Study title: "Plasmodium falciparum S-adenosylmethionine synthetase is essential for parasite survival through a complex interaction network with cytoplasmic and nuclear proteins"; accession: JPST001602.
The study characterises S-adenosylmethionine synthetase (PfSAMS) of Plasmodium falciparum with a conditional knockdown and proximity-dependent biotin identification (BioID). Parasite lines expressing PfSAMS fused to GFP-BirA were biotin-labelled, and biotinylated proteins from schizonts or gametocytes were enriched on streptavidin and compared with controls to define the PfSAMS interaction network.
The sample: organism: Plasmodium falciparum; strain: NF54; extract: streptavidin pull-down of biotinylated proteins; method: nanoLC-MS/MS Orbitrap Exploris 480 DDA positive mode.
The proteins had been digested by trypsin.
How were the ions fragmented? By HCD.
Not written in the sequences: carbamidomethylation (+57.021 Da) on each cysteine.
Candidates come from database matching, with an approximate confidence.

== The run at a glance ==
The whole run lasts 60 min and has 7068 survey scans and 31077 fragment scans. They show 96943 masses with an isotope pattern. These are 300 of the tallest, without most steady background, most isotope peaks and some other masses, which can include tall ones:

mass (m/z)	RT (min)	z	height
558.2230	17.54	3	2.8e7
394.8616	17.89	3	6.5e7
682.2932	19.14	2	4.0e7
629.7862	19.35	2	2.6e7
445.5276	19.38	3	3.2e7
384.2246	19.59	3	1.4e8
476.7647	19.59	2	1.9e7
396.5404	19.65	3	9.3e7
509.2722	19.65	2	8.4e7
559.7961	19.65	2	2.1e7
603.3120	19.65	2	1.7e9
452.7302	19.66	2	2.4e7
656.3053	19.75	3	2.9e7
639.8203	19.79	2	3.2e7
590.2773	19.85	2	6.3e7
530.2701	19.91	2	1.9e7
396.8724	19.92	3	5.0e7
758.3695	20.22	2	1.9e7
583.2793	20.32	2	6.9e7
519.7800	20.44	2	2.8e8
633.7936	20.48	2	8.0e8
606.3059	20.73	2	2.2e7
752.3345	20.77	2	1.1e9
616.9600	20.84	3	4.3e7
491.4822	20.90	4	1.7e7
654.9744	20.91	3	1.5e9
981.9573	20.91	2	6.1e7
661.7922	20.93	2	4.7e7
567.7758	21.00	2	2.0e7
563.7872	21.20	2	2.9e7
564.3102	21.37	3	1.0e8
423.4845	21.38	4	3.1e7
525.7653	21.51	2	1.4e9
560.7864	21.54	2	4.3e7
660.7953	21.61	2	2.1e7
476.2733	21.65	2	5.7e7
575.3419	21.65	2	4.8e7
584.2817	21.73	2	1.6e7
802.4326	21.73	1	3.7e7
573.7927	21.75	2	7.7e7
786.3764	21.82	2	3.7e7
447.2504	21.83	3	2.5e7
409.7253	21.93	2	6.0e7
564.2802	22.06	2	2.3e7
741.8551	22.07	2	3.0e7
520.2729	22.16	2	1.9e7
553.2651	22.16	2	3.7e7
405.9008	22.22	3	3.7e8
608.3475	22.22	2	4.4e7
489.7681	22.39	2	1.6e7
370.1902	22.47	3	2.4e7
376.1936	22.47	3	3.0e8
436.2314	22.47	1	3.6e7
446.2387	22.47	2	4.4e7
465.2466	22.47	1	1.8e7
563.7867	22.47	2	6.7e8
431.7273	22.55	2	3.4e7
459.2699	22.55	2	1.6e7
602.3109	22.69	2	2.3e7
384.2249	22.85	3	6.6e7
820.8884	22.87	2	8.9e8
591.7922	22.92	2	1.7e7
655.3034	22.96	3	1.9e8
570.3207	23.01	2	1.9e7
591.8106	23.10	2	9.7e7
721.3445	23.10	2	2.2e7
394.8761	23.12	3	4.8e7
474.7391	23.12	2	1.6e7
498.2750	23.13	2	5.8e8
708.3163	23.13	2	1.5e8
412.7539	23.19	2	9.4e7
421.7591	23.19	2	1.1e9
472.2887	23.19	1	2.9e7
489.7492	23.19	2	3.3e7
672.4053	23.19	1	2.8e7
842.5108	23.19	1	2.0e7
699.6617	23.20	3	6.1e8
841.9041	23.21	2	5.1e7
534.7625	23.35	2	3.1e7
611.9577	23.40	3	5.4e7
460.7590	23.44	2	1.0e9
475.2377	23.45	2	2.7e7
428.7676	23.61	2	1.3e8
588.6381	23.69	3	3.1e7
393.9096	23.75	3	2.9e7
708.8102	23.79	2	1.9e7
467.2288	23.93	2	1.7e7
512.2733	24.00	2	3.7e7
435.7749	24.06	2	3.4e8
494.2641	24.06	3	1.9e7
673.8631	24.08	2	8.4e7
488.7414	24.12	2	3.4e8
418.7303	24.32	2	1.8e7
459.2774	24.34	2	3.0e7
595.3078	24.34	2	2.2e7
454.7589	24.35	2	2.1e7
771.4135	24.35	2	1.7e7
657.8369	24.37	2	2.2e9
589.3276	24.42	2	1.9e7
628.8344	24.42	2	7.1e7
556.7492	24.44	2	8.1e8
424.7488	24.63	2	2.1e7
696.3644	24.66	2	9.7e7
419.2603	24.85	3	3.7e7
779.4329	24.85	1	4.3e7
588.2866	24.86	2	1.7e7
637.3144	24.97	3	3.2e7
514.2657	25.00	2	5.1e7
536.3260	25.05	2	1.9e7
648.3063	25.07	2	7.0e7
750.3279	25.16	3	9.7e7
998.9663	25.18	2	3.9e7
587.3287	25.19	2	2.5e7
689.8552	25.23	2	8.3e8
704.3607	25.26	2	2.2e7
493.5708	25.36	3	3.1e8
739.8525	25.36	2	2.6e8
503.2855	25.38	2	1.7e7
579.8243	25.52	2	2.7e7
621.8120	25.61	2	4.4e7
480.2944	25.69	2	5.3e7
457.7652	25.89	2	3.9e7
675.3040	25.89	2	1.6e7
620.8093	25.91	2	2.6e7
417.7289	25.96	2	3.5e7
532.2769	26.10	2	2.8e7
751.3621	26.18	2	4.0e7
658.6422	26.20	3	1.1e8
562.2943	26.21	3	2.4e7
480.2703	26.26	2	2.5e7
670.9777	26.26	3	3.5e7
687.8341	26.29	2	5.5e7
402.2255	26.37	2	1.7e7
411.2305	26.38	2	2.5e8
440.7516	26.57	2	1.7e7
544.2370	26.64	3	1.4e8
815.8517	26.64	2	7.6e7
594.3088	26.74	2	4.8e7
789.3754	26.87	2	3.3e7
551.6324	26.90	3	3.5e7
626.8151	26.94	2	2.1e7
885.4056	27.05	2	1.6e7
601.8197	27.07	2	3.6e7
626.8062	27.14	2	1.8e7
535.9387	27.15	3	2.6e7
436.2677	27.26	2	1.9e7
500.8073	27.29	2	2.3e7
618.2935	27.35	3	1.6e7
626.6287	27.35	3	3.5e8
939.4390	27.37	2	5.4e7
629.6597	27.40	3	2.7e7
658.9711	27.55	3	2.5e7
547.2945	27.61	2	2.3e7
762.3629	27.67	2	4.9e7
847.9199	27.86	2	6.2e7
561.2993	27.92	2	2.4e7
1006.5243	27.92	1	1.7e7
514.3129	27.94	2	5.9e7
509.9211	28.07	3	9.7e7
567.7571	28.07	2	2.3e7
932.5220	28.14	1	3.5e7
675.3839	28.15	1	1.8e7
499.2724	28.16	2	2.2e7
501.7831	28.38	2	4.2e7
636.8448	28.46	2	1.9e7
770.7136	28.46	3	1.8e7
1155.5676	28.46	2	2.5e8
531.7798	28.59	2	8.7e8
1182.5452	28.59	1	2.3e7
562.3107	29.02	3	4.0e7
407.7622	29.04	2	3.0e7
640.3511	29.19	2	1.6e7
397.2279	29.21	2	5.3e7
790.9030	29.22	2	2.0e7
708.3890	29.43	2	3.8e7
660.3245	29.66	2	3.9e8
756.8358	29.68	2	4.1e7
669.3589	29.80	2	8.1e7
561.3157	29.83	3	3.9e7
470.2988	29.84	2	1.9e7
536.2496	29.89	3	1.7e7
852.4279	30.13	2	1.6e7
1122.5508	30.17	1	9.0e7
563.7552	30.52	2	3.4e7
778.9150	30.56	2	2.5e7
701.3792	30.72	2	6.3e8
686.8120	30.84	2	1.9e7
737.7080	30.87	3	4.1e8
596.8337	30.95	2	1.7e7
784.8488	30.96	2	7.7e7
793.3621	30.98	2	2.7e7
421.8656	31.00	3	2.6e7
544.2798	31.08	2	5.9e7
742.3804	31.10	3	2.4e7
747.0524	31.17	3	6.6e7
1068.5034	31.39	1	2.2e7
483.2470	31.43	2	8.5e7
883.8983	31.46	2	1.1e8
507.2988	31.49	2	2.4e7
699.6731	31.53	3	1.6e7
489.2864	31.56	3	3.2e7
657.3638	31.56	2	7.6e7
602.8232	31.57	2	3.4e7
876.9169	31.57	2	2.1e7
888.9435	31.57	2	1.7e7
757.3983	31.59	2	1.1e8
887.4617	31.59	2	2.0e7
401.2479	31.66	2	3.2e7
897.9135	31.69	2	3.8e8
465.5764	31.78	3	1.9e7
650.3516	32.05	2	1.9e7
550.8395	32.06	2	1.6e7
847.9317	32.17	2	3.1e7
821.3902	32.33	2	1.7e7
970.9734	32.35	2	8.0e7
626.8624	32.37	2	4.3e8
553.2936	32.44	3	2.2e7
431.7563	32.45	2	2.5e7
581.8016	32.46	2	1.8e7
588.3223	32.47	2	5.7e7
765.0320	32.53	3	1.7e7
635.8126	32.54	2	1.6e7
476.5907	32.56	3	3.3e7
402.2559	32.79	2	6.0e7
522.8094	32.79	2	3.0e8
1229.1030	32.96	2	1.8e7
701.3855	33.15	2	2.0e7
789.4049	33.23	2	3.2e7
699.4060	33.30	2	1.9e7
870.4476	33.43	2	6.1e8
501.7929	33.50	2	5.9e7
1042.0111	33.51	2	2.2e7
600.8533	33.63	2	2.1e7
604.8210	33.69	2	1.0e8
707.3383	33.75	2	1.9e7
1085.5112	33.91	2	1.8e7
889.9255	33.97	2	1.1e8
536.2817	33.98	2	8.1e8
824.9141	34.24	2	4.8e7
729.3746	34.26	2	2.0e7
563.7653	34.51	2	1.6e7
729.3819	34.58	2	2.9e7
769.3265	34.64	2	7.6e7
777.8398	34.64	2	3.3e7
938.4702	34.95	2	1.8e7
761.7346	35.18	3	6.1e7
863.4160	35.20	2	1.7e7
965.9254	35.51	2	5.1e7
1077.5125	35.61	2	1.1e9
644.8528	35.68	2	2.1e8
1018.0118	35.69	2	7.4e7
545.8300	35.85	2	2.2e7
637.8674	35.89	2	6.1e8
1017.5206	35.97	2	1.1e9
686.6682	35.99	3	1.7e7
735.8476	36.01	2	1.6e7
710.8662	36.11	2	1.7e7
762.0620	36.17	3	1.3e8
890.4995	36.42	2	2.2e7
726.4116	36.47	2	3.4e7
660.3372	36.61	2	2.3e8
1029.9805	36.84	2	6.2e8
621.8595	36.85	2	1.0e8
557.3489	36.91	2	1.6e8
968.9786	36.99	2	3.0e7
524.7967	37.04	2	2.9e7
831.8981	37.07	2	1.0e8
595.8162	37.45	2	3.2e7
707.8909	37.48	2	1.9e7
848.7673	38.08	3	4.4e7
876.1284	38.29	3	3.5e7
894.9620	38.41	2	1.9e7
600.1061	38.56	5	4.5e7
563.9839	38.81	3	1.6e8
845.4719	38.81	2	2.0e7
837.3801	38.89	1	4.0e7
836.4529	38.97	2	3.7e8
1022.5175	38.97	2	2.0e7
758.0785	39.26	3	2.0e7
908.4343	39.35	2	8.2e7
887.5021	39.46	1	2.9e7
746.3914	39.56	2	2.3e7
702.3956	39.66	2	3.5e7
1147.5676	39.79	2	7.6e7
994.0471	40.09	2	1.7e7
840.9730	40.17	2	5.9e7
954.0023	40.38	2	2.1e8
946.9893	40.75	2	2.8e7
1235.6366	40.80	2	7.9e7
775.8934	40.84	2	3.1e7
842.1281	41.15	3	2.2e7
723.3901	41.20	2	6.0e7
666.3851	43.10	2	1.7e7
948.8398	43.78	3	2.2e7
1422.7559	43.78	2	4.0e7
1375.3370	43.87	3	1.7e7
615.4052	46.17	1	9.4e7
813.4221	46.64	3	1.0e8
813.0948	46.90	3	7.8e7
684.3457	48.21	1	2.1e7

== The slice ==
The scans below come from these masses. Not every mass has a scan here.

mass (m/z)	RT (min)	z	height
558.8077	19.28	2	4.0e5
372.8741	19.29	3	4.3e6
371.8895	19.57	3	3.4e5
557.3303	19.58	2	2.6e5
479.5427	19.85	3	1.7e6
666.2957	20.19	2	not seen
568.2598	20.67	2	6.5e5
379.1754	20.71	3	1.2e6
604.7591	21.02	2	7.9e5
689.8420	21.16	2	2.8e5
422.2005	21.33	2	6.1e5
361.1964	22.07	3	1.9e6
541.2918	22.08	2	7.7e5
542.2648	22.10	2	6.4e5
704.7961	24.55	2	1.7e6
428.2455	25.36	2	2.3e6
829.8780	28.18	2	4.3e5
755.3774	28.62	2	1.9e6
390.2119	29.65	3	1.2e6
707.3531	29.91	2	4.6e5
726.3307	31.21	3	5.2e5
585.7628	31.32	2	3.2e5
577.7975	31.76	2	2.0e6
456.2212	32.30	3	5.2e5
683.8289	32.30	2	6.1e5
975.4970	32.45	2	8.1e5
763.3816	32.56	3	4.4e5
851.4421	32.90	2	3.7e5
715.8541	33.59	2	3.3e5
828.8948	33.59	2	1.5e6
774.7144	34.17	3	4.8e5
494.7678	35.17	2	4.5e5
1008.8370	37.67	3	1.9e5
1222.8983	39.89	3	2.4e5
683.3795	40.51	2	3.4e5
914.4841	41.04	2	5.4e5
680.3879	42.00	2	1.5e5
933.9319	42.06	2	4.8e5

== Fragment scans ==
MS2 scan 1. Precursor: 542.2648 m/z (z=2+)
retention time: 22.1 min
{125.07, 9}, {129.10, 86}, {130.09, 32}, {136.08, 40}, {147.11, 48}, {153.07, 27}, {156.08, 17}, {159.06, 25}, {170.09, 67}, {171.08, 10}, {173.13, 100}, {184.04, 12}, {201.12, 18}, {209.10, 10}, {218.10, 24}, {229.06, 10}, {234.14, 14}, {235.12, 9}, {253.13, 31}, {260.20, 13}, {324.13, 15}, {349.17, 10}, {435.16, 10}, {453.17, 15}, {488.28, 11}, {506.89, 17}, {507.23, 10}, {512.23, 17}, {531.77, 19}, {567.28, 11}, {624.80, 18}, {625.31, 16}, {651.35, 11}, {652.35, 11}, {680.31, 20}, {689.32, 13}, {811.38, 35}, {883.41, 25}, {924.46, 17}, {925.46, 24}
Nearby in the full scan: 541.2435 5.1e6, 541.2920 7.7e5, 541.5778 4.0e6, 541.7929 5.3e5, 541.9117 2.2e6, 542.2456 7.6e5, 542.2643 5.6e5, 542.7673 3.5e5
Ranking:
1) SIEEIYDSK: 0.99
Annotation: 173.13 a2, 129.10 y1-H2O, 147.11 y1, 136.08 Imm-Y, 130.09 y1-NH3, 883.41 y7, 201.12 b2, 512.23 y4, 234.14 y2, 349.17 y3
Likely co-fragmented peptide: NMEDAHICYNNLK (3+, m/z 541.24): 260.20 y2, 488.28 y4, 651.35 y5, 811.38 y6, 924.46 y7

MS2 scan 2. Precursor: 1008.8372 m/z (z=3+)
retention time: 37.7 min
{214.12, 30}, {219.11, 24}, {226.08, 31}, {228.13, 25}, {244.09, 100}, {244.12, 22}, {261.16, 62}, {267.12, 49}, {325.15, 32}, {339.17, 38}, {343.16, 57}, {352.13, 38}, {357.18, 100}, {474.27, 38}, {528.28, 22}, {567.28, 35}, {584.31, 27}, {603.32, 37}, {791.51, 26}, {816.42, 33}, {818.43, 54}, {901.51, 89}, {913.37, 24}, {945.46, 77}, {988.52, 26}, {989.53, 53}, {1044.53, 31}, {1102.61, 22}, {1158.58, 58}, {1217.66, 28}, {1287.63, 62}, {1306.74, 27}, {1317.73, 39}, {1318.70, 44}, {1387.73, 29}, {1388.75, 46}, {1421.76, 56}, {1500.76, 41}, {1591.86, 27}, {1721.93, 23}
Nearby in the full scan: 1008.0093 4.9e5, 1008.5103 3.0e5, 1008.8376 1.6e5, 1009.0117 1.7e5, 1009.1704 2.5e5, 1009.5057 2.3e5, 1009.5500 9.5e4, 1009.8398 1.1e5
Ranking:
1) ENIINLENLENVENVENVENVENVNK: 0.90
Annotation: 244.09 b2, 357.18 b3, 945.46 y8, 1287.63 y11, 261.16 y2, 1158.58 y10, 343.16 internal ENV, 474.27 y4, 339.17 b3-H2O, 603.32 y5, 567.28 b5-NH3, 816.42 y7, 226.08 b2-H2O, 1044.53 y9, 214.12 internal NV, 584.31 b5, 228.13 internal NI

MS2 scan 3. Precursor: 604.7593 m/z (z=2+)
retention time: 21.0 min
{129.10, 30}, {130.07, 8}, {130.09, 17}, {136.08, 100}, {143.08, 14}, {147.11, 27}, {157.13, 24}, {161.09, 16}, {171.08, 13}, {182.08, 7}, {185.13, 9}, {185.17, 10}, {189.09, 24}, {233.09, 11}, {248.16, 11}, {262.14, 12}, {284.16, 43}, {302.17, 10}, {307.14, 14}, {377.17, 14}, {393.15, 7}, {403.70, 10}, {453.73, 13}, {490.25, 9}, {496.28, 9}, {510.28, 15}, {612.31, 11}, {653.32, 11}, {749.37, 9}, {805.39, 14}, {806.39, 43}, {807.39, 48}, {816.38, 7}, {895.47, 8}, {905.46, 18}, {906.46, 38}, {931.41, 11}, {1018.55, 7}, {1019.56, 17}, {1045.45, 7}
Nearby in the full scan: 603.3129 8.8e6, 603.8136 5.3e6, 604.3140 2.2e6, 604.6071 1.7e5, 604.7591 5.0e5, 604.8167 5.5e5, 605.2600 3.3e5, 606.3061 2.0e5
Ranking:
1) YNDYYIDDK: 0.99
Annotation: 136.08 Imm-Y, 129.10 y1-H2O, 147.11 y1, 130.09 y1-NH3, 377.17 y3, 262.14 y2, 931.41 y7, 653.32 y5, 490.25 y4, 1045.45 y8, 393.15 b3, 816.38 y6

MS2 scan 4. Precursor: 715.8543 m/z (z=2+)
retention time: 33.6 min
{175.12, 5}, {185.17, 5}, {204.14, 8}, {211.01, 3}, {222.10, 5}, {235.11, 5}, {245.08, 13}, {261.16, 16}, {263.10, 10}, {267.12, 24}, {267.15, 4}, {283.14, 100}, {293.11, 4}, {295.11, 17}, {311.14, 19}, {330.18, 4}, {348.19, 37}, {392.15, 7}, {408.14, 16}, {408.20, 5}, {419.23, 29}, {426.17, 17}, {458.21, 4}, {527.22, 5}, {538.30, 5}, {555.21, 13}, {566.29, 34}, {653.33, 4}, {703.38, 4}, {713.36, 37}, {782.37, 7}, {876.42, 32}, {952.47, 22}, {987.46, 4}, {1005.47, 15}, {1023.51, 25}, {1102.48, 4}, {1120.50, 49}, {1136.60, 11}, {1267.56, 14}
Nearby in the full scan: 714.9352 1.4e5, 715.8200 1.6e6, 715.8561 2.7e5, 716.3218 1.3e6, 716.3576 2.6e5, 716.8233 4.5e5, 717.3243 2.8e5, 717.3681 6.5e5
Ranking:
1) MYIAGIEDSLYR: 0.99
Annotation: 1023.51 y9, 267.12 a2, 952.47 y8, 295.11 b2, 1136.60 y10, 782.37 y6, 538.30 y4, 175.12 y1, 408.20 b3, 653.33 y5

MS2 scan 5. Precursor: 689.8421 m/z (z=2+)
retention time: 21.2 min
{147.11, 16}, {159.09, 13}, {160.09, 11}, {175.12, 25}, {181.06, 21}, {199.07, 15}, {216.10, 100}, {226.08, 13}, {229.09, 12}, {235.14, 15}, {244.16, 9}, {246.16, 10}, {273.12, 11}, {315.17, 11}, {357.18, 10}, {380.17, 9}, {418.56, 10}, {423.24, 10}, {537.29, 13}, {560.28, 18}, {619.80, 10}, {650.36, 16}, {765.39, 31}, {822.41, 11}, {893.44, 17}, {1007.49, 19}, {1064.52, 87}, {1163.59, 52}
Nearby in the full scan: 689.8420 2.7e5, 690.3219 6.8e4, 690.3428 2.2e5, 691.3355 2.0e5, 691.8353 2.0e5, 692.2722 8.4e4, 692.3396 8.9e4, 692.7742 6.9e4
Ranking:
1) SQVGNQDINTFR: 0.99
Annotation: 216.10 b2, 1064.52 y9, 1163.59 y10, 765.39 y6, 175.12 y1, 1007.49 y8, 893.44 y7, 650.36 y5, 199.07 b2-NH3, 315.17 b3, 357.18 internal QDI, 423.24 y3

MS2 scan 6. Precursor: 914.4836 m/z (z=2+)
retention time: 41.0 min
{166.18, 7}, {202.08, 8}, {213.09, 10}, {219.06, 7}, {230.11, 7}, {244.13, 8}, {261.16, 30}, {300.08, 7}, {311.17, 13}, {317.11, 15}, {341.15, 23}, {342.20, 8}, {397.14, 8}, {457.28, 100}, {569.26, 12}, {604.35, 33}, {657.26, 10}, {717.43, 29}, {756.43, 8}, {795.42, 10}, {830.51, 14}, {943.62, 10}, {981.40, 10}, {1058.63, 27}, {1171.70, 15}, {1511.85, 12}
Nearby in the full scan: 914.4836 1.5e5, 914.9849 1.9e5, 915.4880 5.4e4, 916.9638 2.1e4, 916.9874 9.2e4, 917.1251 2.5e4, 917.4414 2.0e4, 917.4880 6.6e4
Ranking:
1) SNDPDQIDLILFPVNK: 0.99
Annotation: 457.28 y4, 604.35 y5, 261.16 y2, 717.43 y6, 1058.63 y9, 341.15 internal PDQ, 317.11 b3, 1171.70 y10, 311.17 internal PVN, 1511.85 y13, 569.26 internal PDQID, 213.09 internal DP, 342.20 internal IDL, 202.08 b2, 244.13 y2-NH3, 756.43 y13++, 300.08 b3-NH3

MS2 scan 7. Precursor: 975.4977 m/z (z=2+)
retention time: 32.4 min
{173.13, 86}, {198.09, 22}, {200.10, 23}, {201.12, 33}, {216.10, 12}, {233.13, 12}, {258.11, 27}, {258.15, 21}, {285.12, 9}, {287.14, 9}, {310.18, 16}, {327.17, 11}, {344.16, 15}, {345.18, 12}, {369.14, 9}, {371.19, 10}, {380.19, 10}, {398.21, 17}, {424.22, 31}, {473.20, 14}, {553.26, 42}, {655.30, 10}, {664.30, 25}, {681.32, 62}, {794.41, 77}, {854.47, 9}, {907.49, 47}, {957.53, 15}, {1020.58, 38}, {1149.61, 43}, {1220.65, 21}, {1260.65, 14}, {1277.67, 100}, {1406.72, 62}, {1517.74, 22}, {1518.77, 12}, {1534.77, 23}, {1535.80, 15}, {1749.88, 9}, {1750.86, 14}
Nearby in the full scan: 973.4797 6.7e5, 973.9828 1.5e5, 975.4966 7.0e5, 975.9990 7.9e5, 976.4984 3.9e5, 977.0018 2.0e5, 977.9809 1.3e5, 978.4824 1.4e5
Ranking:
1) SIGSAQEGAELLLQENYK: 0.99
Annotation: 1277.67 y11, 173.13 a2, 794.41 y6, 681.32 y5, 1406.72 y12, 907.49 y7, 1149.61 y9, 553.26 y4, 1020.58 y8, 201.12 b2, 424.22 y3, 258.11 internal QE, 664.30 y5-NH3, 200.10 internal AQ, 1534.77 y13, 1517.74 y13-NH3, 198.09 internal GSA-H2O, 1220.65 y10, 258.15 b3, 398.21 b5-H2O, 310.18 y2, 344.16 internal GSAQ, 1260.65 y11-NH3, 216.10 internal GSA, 345.18 b4, 327.17 b4-H2O, 655.30 b7-H2O, 371.19 internal LQE, 287.14 internal SAQ, 1749.88 y16

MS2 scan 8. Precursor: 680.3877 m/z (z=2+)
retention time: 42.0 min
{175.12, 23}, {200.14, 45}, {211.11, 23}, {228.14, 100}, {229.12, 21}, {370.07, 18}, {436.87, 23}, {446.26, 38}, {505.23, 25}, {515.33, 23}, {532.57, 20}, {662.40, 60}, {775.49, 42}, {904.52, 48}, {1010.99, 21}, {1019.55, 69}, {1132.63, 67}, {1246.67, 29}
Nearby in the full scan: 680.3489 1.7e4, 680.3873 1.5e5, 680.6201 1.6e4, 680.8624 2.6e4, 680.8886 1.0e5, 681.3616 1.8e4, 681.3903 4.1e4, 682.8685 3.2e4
Ranking:
1) INIDELFILNR: 0.99
Annotation: 228.14 b2, 1019.55 y8, 1132.63 y9, 662.40 y5, 904.52 y7, 200.14 a2, 775.49 y6, 1246.67 y10, 211.11 b2-NH3, 515.33 y4, 175.12 y1, 229.12 internal ID

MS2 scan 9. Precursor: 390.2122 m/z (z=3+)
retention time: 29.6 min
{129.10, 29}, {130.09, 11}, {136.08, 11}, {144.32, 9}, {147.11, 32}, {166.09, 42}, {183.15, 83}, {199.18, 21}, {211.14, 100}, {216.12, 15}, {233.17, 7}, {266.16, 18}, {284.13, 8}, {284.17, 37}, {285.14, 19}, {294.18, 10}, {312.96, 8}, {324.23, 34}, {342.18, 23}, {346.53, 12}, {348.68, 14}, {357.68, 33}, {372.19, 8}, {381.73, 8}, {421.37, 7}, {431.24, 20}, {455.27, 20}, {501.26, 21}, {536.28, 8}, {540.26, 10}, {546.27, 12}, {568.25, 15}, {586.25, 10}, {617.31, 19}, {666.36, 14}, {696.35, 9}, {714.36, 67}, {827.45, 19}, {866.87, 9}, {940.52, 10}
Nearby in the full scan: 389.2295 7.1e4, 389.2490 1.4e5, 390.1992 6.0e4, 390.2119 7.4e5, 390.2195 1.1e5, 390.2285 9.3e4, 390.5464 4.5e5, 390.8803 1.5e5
Ranking:
1) MPLLPADFHK: 0.99
Annotation: 714.36 y6, 284.17 y2, 324.23 internal PLL, 357.68 y6++, 147.11 y1, 129.10 y1-H2O, 342.18 b3, 455.27 b4, 431.24 y3, 827.45 y7, 617.31 y5, 266.16 y2-H2O, 568.25 internal PADFH, 216.12 y3++, 348.68 y6-H2O++, 546.27 y4, 346.53 y9+++, 130.09 y1-NH3, 940.52 y8, 696.35 y6-H2O

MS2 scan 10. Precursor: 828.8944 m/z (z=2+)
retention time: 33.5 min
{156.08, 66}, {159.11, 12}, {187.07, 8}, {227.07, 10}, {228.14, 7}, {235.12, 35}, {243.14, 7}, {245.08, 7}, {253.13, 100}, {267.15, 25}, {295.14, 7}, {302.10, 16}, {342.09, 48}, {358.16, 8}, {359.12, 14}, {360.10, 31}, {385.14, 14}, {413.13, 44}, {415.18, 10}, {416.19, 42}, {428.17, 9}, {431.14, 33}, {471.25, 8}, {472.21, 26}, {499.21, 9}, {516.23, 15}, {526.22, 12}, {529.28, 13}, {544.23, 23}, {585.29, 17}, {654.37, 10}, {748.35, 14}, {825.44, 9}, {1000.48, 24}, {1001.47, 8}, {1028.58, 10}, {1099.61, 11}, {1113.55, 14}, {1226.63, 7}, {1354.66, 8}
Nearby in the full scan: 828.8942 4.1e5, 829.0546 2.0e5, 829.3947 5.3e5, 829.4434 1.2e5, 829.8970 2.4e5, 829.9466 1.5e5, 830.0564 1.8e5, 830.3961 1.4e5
Ranking:
1) EDDALINEDIIYPH: 0.99
Annotation: 253.13 y2, 156.08 y1, 342.09 b3-H2O, 413.13 b4-H2O, 416.19 y3, 235.12 y2-H2O, 431.14 b4, 360.10 b3, 472.21 internal INED, 1000.48 y8, 544.23 b5, 302.10 internal DDA, 516.23 a5, 1113.55 y9, 359.12 internal NED, 529.28 y4, 526.22 b5-H2O, 415.18 internal DDAL, 227.07 b2-H2O, 187.07 internal DA, 358.16 internal EDI, 471.25 internal EDII, 1226.63 y10, 245.08 b2, 228.14 internal IN

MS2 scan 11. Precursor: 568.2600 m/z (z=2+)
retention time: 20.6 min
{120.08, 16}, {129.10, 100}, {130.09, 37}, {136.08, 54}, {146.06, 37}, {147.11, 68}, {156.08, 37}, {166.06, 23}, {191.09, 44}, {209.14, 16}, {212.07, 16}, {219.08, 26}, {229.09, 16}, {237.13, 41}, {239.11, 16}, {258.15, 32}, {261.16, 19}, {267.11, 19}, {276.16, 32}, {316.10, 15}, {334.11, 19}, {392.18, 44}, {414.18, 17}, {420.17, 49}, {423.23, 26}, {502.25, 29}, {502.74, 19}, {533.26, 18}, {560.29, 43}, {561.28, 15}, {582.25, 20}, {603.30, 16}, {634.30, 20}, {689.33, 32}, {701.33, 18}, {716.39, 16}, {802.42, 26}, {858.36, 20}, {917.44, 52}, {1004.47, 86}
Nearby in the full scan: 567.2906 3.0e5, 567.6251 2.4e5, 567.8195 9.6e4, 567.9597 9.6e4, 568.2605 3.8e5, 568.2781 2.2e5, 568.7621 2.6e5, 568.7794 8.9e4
Ranking:
1) MSDLEHFEK: 0.99
Annotation: 129.10 y1-H2O, 1004.47 y8, 147.11 y1, 917.44 y7, 191.09 a2, 560.29 y4, 130.09 y1-NH3, 689.33 y5, 258.15 y2-H2O, 276.16 y2, 219.08 b2, 802.42 y6, 423.23 y3, 502.74 y8++, 334.11 b3, 267.11 internal EH, 414.18 internal EHF, 120.08 Imm-F, 239.11 internal EH-CO, 316.10 b3-H2O

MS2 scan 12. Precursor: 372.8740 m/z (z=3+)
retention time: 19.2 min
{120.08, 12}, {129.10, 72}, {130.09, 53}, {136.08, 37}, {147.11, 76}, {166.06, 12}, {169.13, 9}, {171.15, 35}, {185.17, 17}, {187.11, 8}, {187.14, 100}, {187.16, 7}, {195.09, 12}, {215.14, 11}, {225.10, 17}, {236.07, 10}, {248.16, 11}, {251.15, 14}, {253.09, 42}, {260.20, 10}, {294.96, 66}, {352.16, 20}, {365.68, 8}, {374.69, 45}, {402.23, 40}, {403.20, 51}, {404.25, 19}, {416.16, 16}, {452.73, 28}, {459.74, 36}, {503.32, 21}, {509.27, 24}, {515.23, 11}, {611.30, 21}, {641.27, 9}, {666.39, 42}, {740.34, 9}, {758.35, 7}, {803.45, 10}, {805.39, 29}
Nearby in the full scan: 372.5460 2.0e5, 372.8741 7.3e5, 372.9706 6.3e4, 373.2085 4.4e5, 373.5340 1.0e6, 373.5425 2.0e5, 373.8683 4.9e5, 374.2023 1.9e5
Ranking:
1) VVDHYVGSLK: 0.99
Annotation: 147.11 y1, 129.10 y1-H2O, 130.09 y1-NH3, 666.39 y6, 402.23 y7++, 136.08 Imm-Y, 459.74 y8++, 171.15 a2, 509.27 y9++, 503.32 y5, 352.16 internal VDH, 404.25 y4, 416.16 internal DHY, 515.23 internal VDHY, 260.20 y2, 803.45 y7

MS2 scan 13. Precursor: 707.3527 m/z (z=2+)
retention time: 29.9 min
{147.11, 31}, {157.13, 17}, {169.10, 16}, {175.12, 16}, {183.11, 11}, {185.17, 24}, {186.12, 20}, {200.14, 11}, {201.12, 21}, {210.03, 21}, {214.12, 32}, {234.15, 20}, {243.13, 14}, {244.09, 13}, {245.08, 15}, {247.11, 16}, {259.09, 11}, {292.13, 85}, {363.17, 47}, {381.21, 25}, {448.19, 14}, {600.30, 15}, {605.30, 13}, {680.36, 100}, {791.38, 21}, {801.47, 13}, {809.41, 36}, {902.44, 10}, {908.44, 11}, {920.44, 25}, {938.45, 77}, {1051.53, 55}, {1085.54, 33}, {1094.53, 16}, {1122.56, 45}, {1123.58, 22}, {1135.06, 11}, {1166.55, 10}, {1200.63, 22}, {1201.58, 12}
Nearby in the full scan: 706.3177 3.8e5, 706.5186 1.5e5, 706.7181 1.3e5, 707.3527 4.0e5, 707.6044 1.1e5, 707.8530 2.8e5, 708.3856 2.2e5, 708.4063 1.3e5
Ranking:
1) SGFALEEPTTFSK: 0.99
Annotation: 680.36 y6, 292.13 b3, 938.45 y8, 1051.53 y9, 363.17 b4, 1122.56 y10, 809.41 y7, 147.11 y1, 920.44 y8-H2O, 381.21 y3, 791.38 y7-H2O, 234.15 y2, 243.13 internal LE, 605.30 b6, 259.09 internal EE

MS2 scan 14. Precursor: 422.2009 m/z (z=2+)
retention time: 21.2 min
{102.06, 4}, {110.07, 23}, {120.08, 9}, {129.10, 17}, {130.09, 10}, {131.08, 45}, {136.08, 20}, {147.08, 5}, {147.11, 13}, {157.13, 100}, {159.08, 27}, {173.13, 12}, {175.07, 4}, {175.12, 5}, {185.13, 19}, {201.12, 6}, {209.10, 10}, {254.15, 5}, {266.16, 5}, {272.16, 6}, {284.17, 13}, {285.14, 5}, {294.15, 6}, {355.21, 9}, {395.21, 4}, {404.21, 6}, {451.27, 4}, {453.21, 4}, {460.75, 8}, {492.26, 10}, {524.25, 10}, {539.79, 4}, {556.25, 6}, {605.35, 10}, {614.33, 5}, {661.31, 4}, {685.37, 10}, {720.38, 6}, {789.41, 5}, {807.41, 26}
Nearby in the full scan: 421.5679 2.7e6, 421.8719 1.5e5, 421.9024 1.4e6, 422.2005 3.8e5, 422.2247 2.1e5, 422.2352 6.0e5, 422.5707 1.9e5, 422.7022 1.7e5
Ranking:
1) SSIFDM[+15.9949]K: 0.90
Annotation: 129.10 y1-H2O, 147.11 y1, 130.09 y1-NH3, 120.08 Imm-F, 294.15 y2, 556.25 y4, 147.08 a2, 175.07 b2

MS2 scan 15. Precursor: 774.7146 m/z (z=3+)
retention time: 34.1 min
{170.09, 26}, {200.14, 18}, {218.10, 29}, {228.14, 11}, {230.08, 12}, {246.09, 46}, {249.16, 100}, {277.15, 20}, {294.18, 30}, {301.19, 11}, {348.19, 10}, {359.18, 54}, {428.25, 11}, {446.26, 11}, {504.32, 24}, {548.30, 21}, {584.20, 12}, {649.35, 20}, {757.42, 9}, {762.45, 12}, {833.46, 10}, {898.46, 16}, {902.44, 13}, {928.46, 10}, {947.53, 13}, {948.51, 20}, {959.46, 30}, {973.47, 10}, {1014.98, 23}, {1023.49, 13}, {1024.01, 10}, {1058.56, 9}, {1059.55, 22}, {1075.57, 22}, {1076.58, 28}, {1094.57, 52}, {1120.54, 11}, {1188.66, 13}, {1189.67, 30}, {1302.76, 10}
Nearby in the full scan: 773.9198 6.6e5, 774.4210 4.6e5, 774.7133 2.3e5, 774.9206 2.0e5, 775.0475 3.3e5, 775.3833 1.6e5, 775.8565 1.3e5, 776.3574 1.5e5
Ranking:
1) YIQNDQDITHPVSCFPIFK: 0.90
Annotation: 249.16 a2, 1094.57 y9, 959.46 y16++, 294.18 y2, 504.32 y4, 1014.98 b17++, 277.15 b2, 898.46 y7, 902.44 y15++, 1023.49 y17++, 230.08 internal ND

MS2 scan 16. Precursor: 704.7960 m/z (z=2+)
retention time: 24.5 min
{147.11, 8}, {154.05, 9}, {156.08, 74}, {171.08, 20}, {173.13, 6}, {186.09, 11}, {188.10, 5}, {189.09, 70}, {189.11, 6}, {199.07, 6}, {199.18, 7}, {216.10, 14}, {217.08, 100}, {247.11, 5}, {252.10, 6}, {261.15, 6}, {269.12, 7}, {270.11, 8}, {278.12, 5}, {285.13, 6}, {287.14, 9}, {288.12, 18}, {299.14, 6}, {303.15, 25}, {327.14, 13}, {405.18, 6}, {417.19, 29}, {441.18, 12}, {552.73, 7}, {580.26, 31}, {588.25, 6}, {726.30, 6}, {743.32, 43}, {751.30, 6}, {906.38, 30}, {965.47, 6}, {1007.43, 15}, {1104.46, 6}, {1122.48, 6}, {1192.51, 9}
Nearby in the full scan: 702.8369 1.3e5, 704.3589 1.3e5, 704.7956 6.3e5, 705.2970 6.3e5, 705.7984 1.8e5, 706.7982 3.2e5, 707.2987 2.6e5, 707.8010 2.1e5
Ranking:
1) SEANTYYYNFH: 0.99
Annotation: 217.08 b2, 156.08 y1, 189.09 a2, 743.32 y5, 580.26 y4, 906.38 y6, 417.19 y3, 303.15 y2, 288.12 b3, 1007.43 y7, 216.10 internal NT, 327.14 internal YY, 441.18 internal YYN, 186.09 internal AN, 1192.51 y9, 287.14 internal ANT, 270.11 b3-H2O, 552.73 y8-NH3++, 269.12 internal ANT-H2O, 299.14 internal YY-CO, 199.07 b2-H2O, 588.25 y9-NH3++, 1104.46 y8-NH3, 726.30 y5-NH3, 188.10 internal NT-CO, 278.12 internal YN

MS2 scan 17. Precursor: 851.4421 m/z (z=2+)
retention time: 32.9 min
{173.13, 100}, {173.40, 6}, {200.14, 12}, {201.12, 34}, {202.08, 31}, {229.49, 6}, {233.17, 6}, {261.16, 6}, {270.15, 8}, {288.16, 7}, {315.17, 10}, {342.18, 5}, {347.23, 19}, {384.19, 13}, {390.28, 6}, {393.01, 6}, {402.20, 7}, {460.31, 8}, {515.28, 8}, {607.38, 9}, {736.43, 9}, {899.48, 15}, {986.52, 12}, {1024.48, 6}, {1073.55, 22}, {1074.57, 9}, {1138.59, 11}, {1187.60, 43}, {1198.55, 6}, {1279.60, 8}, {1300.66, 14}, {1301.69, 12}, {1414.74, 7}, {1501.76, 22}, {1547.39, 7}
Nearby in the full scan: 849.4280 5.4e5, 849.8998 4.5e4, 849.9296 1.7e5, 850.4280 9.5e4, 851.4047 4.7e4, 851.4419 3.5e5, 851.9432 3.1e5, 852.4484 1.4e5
Ranking:
1) TVSNINSSYEFISLK: 0.99
Annotation: 173.13 a2, 1187.60 y10, 201.12 b2, 202.08 internal SN, 1073.55 y9, 1501.76 y13, 347.23 y3, 899.48 y7, 1300.66 y11, 384.19 b4-H2O, 986.52 y8, 315.17 internal SNI, 607.38 y5, 736.43 y6, 515.28 b5, 460.31 y4, 270.15 b3-H2O, 402.20 b4, 1414.74 y12, 288.16 b3, 261.16 internal FI, 233.17 internal FI-CO

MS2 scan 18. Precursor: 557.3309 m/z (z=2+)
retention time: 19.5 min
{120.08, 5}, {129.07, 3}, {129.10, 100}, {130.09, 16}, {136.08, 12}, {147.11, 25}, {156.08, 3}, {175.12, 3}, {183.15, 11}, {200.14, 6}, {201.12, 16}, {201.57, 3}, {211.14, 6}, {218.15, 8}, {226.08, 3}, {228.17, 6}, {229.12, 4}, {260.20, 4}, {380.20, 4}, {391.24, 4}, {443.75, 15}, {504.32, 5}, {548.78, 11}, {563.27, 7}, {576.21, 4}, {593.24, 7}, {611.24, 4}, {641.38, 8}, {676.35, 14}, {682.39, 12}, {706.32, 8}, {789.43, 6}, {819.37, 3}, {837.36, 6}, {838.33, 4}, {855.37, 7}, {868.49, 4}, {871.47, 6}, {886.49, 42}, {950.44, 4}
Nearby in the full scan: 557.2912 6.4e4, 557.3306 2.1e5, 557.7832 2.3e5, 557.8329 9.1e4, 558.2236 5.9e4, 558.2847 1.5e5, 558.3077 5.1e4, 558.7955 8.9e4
Ranking:
1) VKPLLTDEAK: 0.98
Annotation: 129.10 y1-H2O, 886.49 y8, 147.11 y1, 201.12 y2-NH3, 130.09 y1-NH3, 443.75 y8++, 676.35 y6, 218.15 y2, 563.27 y5, 228.17 b2, 789.43 y7, 211.14 b2-NH3, 200.14 y2-H2O, 868.49 y8-H2O

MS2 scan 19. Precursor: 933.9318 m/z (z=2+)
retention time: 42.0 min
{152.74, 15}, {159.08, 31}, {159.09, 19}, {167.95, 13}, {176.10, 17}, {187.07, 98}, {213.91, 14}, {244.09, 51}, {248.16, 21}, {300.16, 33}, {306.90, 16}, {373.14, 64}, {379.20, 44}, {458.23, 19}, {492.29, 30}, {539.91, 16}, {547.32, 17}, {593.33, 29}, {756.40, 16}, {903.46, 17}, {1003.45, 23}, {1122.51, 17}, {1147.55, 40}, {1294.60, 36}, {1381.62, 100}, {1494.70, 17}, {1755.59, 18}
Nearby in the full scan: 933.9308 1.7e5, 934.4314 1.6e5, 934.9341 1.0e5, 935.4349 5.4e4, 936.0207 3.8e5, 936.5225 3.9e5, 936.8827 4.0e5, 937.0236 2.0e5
Ranking:
1) GEGEISFEDFYTIMTK: 0.99
Annotation: 1381.62 y11, 187.07 b2, 373.14 b4, 244.09 b3, 379.20 y3, 1147.55 y9, 1294.60 y10, 300.16 internal GEI, 159.08 a2, 492.29 y4, 593.33 y5, 248.16 y2, 903.46 y7, 1494.70 y12, 756.40 y6

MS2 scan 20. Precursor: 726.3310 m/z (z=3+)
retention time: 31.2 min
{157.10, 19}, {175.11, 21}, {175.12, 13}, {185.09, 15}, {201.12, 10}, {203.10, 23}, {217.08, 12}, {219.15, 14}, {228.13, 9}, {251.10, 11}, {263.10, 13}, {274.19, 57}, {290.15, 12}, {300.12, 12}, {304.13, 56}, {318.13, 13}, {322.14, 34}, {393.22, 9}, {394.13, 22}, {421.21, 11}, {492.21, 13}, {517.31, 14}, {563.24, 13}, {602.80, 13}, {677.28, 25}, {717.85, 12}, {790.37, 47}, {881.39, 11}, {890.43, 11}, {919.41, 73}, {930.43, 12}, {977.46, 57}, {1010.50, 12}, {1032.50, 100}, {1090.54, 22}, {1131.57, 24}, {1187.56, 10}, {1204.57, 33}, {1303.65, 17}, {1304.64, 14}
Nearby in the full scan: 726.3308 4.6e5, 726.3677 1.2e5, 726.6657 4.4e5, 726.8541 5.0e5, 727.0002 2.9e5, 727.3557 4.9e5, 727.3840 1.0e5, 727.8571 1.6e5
Ranking:
1) TTDYDFMVNISEEDKDVR: 0.99
Annotation: 274.19 y2, 977.46 y8, 1204.57 y10, 203.10 b2, 1090.54 y9, 175.11 a2, 1303.65 y11, 185.09 b2-H2O, 517.31 y4, 175.12 y1, 602.80 y10++, 318.13 b3, 930.43 y15++, 717.85 y12++, 300.12 b3-H2O, 890.43 y7, 1187.56 y10-NH3
Likely co-fragmented peptide: SSFVLELNASDDR (2+, m/z 726.85): 290.15 y2, 322.14 b3, 421.21 b4, 563.24 y5, 677.28 y6, 790.37 y7, 919.41 y8, 1032.50 y9, 1131.57 y10

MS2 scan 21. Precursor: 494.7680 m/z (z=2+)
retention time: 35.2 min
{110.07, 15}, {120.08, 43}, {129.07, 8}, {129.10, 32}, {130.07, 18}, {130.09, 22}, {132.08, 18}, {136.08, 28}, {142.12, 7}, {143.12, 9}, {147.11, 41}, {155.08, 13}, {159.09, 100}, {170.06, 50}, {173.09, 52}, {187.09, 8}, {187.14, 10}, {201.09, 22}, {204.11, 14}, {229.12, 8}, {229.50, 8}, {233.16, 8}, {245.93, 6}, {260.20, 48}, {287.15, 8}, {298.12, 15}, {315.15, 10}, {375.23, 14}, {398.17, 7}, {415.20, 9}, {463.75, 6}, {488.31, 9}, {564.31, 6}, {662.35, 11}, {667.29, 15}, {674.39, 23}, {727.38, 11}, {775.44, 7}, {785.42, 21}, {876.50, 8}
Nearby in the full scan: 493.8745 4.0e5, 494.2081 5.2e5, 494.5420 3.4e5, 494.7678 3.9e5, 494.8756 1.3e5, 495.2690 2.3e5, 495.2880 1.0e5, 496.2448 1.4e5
Ranking:
1) WQWIDLK: 0.99
Annotation: 159.09 Imm-W, 260.20 y2, 147.11 y1, 129.10 y1-H2O, 674.39 y5, 130.09 y1-NH3, 785.42 y6-NH3, 298.12 b2-NH3, 375.23 y3, 315.15 b2, 415.20 internal WID, 488.31 y4, 229.12 internal ID, 287.15 a2

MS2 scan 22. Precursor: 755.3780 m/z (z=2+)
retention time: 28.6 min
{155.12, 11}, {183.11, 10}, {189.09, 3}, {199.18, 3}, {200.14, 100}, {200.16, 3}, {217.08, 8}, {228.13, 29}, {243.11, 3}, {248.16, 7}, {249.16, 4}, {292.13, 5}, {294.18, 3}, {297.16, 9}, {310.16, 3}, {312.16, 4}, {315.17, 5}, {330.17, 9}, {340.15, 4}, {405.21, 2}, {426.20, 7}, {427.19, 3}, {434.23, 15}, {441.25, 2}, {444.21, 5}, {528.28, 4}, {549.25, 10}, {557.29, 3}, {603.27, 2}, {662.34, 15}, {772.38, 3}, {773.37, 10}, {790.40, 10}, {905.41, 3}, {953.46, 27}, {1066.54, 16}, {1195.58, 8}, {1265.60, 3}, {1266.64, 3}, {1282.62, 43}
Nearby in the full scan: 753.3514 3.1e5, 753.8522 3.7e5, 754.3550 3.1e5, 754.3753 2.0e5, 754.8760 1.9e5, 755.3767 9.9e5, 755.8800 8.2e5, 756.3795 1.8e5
Ranking:
1) NISELYQLDGETK: 0.99
Annotation: 200.14 a2, 1282.62 y11, 228.13 b2, 953.46 y8, 1066.54 y9, 434.23 y4, 662.34 y6, 549.25 y5, 790.40 y7, 773.37 y7-NH3, 330.17 internal ISE, 297.16 b3-H2O, 217.08 internal SE, 1195.58 y10, 426.20 b4-H2O, 248.16 y2, 444.21 b4, 292.13 internal YQ, 315.17 b3, 312.16 internal ISE-H2O, 189.09 internal SE-CO, 1265.60 y11-NH3, 772.38 y7-H2O, 557.29 b5, 405.21 internal LYQ

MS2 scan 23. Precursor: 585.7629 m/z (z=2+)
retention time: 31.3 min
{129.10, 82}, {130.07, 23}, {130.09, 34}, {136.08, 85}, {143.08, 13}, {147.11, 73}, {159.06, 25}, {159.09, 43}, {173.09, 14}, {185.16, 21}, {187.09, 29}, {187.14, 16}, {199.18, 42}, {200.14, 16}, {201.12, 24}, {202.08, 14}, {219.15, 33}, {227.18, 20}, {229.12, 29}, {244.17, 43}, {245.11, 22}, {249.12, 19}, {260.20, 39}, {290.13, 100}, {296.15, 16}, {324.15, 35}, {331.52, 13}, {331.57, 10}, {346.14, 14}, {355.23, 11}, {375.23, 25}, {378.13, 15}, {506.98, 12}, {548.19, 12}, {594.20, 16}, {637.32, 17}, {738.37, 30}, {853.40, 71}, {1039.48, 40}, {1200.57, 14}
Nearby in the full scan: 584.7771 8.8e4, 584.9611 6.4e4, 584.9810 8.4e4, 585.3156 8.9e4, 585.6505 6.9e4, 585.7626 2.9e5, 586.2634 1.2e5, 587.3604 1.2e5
Ranking:
1) MWDTFDDIK: 0.99
Annotation: 290.13 a2, 129.10 y1-H2O, 147.11 y1, 853.40 y7, 159.09 Imm-W, 1039.48 y8, 260.20 y2, 130.09 y1-NH3, 738.37 y6, 375.23 y3, 637.32 y5, 378.13 internal FDD

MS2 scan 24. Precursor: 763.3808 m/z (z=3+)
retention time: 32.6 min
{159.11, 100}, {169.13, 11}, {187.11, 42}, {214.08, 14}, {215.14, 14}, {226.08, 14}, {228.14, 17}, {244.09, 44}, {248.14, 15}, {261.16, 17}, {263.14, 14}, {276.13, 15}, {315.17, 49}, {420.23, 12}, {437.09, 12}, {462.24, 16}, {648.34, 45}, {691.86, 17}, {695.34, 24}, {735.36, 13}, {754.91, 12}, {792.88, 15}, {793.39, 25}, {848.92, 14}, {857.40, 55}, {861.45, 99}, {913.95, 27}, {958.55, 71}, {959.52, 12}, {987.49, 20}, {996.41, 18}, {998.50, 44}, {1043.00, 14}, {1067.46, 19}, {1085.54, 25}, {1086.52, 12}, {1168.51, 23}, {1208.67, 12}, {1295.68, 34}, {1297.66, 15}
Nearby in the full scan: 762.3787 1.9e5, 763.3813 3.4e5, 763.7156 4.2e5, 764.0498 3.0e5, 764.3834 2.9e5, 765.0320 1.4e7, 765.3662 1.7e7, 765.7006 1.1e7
Ranking:
1) SVQFLEDSSPLSHPIRPESY: 0.99
Annotation: 159.11 a2, 861.45 y7, 857.40 y15++, 315.17 b3, 648.34 y11++, 998.50 y8, 187.11 b2, 1295.68 y11, 913.95 y16++, 1085.54 y9, 987.49 y17++, 691.86 y12++, 228.14 internal VQ, 261.16 internal FL, 462.24 b4, 248.14 internal QF-CO, 276.13 internal QF, 792.88 y14++, 1043.00 y18-NH3++, 735.36 y13++

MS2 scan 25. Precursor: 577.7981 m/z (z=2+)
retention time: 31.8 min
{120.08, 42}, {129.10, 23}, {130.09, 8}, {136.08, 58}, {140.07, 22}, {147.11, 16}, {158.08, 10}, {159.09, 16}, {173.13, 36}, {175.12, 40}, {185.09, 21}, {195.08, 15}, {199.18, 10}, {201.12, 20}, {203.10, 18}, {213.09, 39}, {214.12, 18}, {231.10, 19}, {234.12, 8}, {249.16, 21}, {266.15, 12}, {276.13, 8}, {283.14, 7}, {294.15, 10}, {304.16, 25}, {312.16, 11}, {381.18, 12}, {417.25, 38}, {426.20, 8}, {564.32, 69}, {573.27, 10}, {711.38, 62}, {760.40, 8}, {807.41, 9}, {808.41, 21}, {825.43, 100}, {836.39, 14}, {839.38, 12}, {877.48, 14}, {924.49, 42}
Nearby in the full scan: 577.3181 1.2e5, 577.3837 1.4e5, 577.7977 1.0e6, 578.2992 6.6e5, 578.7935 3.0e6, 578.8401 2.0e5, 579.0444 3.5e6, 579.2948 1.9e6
Ranking:
1) ETVNFFIER: 0.99
Annotation: 825.43 y6, 564.32 y4, 711.38 y5, 120.08 Imm-F, 924.49 y7, 175.12 y1, 213.09 b2-H2O, 417.25 y3, 173.13 internal TV-CO, 304.16 y2, 808.41 y6-NH3, 201.12 internal TV, 231.10 b2, 203.10 a2, 214.12 internal VN, 312.16 b3-H2O, 573.27 b5-H2O, 807.41 y6-H2O, 426.20 b4-H2O

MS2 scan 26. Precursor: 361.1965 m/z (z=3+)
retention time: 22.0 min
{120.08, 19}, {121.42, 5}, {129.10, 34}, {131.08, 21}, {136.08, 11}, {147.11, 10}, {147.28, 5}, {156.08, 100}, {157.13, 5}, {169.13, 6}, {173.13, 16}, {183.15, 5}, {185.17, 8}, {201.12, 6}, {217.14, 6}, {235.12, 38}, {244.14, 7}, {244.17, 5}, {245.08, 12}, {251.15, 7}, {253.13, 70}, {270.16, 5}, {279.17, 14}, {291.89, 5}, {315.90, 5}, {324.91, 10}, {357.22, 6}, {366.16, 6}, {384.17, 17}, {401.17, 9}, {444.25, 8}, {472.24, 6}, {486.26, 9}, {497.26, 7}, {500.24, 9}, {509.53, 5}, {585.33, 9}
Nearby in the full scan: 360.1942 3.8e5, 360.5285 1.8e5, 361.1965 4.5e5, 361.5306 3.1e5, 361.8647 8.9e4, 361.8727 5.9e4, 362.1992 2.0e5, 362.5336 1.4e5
Ranking:
1) IKDEVIMPH: 0.99
Annotation: 156.08 y1, 253.13 y2, 235.12 b4-NH3++, 384.17 y3, 245.08 internal DE, 585.33 b5, 486.26 b4, 497.26 y4, 472.24 internal KDEV, 357.22 b3

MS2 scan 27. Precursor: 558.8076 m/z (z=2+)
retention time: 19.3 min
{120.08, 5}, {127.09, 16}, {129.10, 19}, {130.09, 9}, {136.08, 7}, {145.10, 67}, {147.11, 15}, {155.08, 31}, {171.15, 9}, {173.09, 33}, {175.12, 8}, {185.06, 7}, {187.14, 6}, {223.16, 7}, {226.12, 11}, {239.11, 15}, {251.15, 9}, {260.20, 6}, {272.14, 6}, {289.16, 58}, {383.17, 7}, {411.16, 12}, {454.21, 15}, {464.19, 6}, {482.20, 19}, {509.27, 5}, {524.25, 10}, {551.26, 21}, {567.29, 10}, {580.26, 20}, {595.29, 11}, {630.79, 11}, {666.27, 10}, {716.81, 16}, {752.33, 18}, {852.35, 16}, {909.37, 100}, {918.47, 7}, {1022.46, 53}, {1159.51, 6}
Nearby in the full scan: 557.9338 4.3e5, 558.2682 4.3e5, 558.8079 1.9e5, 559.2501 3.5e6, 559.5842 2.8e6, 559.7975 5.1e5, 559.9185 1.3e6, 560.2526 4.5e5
Same neutral mass as scan 12, at another charge and at about the same time. Recurring here: scan 12's y1, y2 and y9++.
Ranking:
1) VVDHYVGSLK: 0.90
Annotation: 129.10 y1-H2O, 147.11 y1, 171.15 a2, 130.09 y1-NH3, 918.47 y8, 136.08 Imm-Y, 260.20 y2, 509.27 y9++

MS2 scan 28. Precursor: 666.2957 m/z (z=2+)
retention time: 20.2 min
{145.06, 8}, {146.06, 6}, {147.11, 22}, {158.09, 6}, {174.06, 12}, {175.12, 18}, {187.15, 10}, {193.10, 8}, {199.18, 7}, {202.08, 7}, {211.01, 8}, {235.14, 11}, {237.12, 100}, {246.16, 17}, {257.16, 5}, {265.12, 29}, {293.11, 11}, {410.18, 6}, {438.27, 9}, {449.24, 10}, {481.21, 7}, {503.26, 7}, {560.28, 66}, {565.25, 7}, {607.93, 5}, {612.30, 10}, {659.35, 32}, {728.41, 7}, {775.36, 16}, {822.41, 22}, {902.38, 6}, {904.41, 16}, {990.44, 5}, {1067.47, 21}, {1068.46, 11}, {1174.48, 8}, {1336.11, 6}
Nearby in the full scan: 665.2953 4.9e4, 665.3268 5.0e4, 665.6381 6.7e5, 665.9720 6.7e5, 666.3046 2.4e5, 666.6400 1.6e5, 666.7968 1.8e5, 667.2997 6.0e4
Ranking:
1) TYYEYYNSTK: 0.99
Annotation: 237.12 a2, 265.12 b2, 147.11 y1, 1067.47 y8, 775.36 y6, 904.41 y7, 293.11 internal YE, 449.24 y4, 612.30 y5, 202.08 internal NS, 410.18 b3-H2O

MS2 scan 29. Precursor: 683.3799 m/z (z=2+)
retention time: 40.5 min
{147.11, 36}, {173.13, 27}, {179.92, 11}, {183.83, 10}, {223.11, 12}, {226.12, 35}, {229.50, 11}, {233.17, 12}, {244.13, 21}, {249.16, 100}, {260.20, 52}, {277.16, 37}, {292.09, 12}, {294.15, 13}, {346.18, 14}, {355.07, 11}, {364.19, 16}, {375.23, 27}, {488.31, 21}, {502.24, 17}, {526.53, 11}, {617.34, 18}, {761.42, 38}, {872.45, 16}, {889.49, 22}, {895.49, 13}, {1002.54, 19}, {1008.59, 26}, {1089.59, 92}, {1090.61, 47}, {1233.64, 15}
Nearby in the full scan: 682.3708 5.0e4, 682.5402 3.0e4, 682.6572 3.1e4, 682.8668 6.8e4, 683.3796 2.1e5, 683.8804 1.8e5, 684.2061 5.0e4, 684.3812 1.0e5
Ranking:
1) LYSLQCILDIK: 0.99
Annotation: 249.16 a2, 1089.59 y9, 260.20 y2, 761.42 y6, 277.16 b2, 147.11 y1, 375.23 y3, 889.49 y7, 488.31 y4, 364.19 b3, 872.45 y7-NH3, 346.18 b3-H2O

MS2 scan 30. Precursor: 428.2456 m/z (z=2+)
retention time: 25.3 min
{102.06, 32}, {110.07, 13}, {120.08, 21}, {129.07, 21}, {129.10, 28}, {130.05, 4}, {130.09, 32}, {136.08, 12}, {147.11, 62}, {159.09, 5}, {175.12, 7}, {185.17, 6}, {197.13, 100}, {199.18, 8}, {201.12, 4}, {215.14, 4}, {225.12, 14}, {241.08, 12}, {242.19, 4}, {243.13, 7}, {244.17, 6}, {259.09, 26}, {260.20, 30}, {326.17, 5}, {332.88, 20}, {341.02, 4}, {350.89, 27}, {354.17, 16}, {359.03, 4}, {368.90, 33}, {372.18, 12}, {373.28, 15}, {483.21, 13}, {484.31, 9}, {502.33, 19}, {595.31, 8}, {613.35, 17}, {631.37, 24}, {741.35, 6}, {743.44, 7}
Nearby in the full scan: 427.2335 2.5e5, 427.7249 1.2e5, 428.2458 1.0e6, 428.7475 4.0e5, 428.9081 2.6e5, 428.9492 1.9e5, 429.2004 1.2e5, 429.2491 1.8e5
Ranking:
1) [-17.0265]-QLELEIK: 0.20
2) [-17.0265]-QIEIELK: 0.20
3) [-17.0265]-QLELELK: 0.20
Leucine and isoleucine cannot be told apart here.
Annotation, taking the likeliest candidate: 197.13 a2, 147.11 y1, 102.06 Imm-E, 130.09 y1-NH3, 260.20 y2, 129.10 y1-H2O, 631.37 y5, 502.33 y4, 613.35 y5-H2O, 354.17 b3, 225.12 b2, 372.18 internal ELE, 484.31 y4-H2O, 243.13 internal LE, 326.17 a3, 215.14 internal LE-CO, 242.19 y2-H2O

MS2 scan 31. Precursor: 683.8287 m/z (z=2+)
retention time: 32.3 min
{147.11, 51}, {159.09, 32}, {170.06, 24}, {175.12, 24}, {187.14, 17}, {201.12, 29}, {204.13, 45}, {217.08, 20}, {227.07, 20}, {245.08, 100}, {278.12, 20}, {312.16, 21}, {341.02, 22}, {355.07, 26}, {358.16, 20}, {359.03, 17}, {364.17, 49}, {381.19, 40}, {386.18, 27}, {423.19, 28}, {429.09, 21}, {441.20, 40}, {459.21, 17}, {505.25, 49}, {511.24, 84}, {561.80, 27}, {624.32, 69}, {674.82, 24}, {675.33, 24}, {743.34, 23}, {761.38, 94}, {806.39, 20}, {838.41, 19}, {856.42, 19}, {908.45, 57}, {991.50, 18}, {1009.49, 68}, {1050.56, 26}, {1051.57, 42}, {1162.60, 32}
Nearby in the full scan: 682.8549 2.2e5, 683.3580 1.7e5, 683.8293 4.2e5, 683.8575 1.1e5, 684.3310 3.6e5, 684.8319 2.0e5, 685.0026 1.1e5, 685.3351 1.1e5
Ranking:
1) EDITFHLFCGK: 0.99
Annotation: 245.08 b2, 761.38 y6, 511.24 y4, 624.32 y5, 1009.49 y8, 908.45 y7, 147.11 y1, 364.17 y3, 505.25 y8++, 204.13 y2, 381.19 y6++, 441.20 b4-H2O, 386.18 internal TFH, 561.80 y9++, 674.82 p-H2O++, 743.34 b6, 358.16 b3, 217.08 a2, 227.07 b2-H2O, 838.41 b7-H2O, 856.42 b7, 991.50 y8-H2O, 459.21 b4

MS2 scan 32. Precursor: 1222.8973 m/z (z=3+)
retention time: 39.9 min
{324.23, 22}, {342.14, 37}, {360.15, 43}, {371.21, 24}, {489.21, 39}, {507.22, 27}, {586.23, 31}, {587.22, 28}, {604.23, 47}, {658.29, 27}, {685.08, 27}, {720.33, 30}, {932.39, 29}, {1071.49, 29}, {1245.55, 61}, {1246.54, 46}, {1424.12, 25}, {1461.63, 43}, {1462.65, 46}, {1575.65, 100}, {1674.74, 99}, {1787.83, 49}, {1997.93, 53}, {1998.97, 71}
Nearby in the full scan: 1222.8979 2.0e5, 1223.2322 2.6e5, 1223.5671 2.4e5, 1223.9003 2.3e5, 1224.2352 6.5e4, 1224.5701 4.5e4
Ranking:
1) SGNTFNVNDYINDTNPIIVNSESSFDQFYHSK: 0.90
Annotation: 1575.65 y13, 1674.74 y14, 1245.55 y10, 1997.93 y17, 1787.83 y15, 604.23 b6-NH3, 1462.65 y12 iso1, 1461.63 y12, 360.15 b4, 489.21 b5-H2O, 342.14 b4-H2O, 720.33 b7, 1071.49 y8, 932.39 b9-NH3, 507.22 b5, 371.21 y3, 324.23 internal PII

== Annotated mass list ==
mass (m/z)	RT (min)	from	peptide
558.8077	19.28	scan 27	VVDHYVGSLK
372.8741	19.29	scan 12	VVDHYVGSLK
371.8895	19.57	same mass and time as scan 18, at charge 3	VKPLLTDEAK
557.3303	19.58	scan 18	VKPLLTDEAK
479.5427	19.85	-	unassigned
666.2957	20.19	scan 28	TYYEYYNSTK
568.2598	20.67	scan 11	MSDLEHFEK
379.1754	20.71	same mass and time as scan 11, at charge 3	MSDLEHFEK
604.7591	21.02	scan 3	YNDYYIDDK
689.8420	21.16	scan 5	SQVGNQDINTFR
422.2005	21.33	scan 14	SSIFDM[+15.9949]K
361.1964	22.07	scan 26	IKDEVIMPH
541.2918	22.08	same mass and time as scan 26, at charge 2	IKDEVIMPH
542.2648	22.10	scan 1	SIEEIYDSK
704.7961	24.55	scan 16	SEANTYYYNFH
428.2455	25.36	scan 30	[-17.0265]-QLELEIK (only a guess)
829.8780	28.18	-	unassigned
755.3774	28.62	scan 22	NISELYQLDGETK
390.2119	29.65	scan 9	MPLLPADFHK
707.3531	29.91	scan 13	SGFALEEPTTFSK
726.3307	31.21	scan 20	TTDYDFMVNISEEDKDVR
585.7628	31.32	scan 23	MWDTFDDIK
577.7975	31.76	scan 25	ETVNFFIER
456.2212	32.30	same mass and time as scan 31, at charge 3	EDITFHLFCGK
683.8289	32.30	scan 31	EDITFHLFCGK
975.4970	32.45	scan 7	SIGSAQEGAELLLQENYK
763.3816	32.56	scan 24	SVQFLEDSSPLSHPIRPESY
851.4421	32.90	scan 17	TVSNINSSYEFISLK
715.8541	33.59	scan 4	MYIAGIEDSLYR
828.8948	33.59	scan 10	EDDALINEDIIYPH
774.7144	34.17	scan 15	YIQNDQDITHPVSCFPIFK
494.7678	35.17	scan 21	WQWIDLK
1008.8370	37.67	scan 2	ENIINLENLENVENVENVENVENVNK
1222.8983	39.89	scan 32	SGNTFNVNDYINDTNPIIVNSESSFDQFYHSK
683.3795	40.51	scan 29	LYSLQCILDIK
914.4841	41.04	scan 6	SNDPDQIDLILFPVNK
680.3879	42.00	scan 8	INIDELFILNR
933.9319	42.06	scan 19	GEGEISFEDFYTIMTK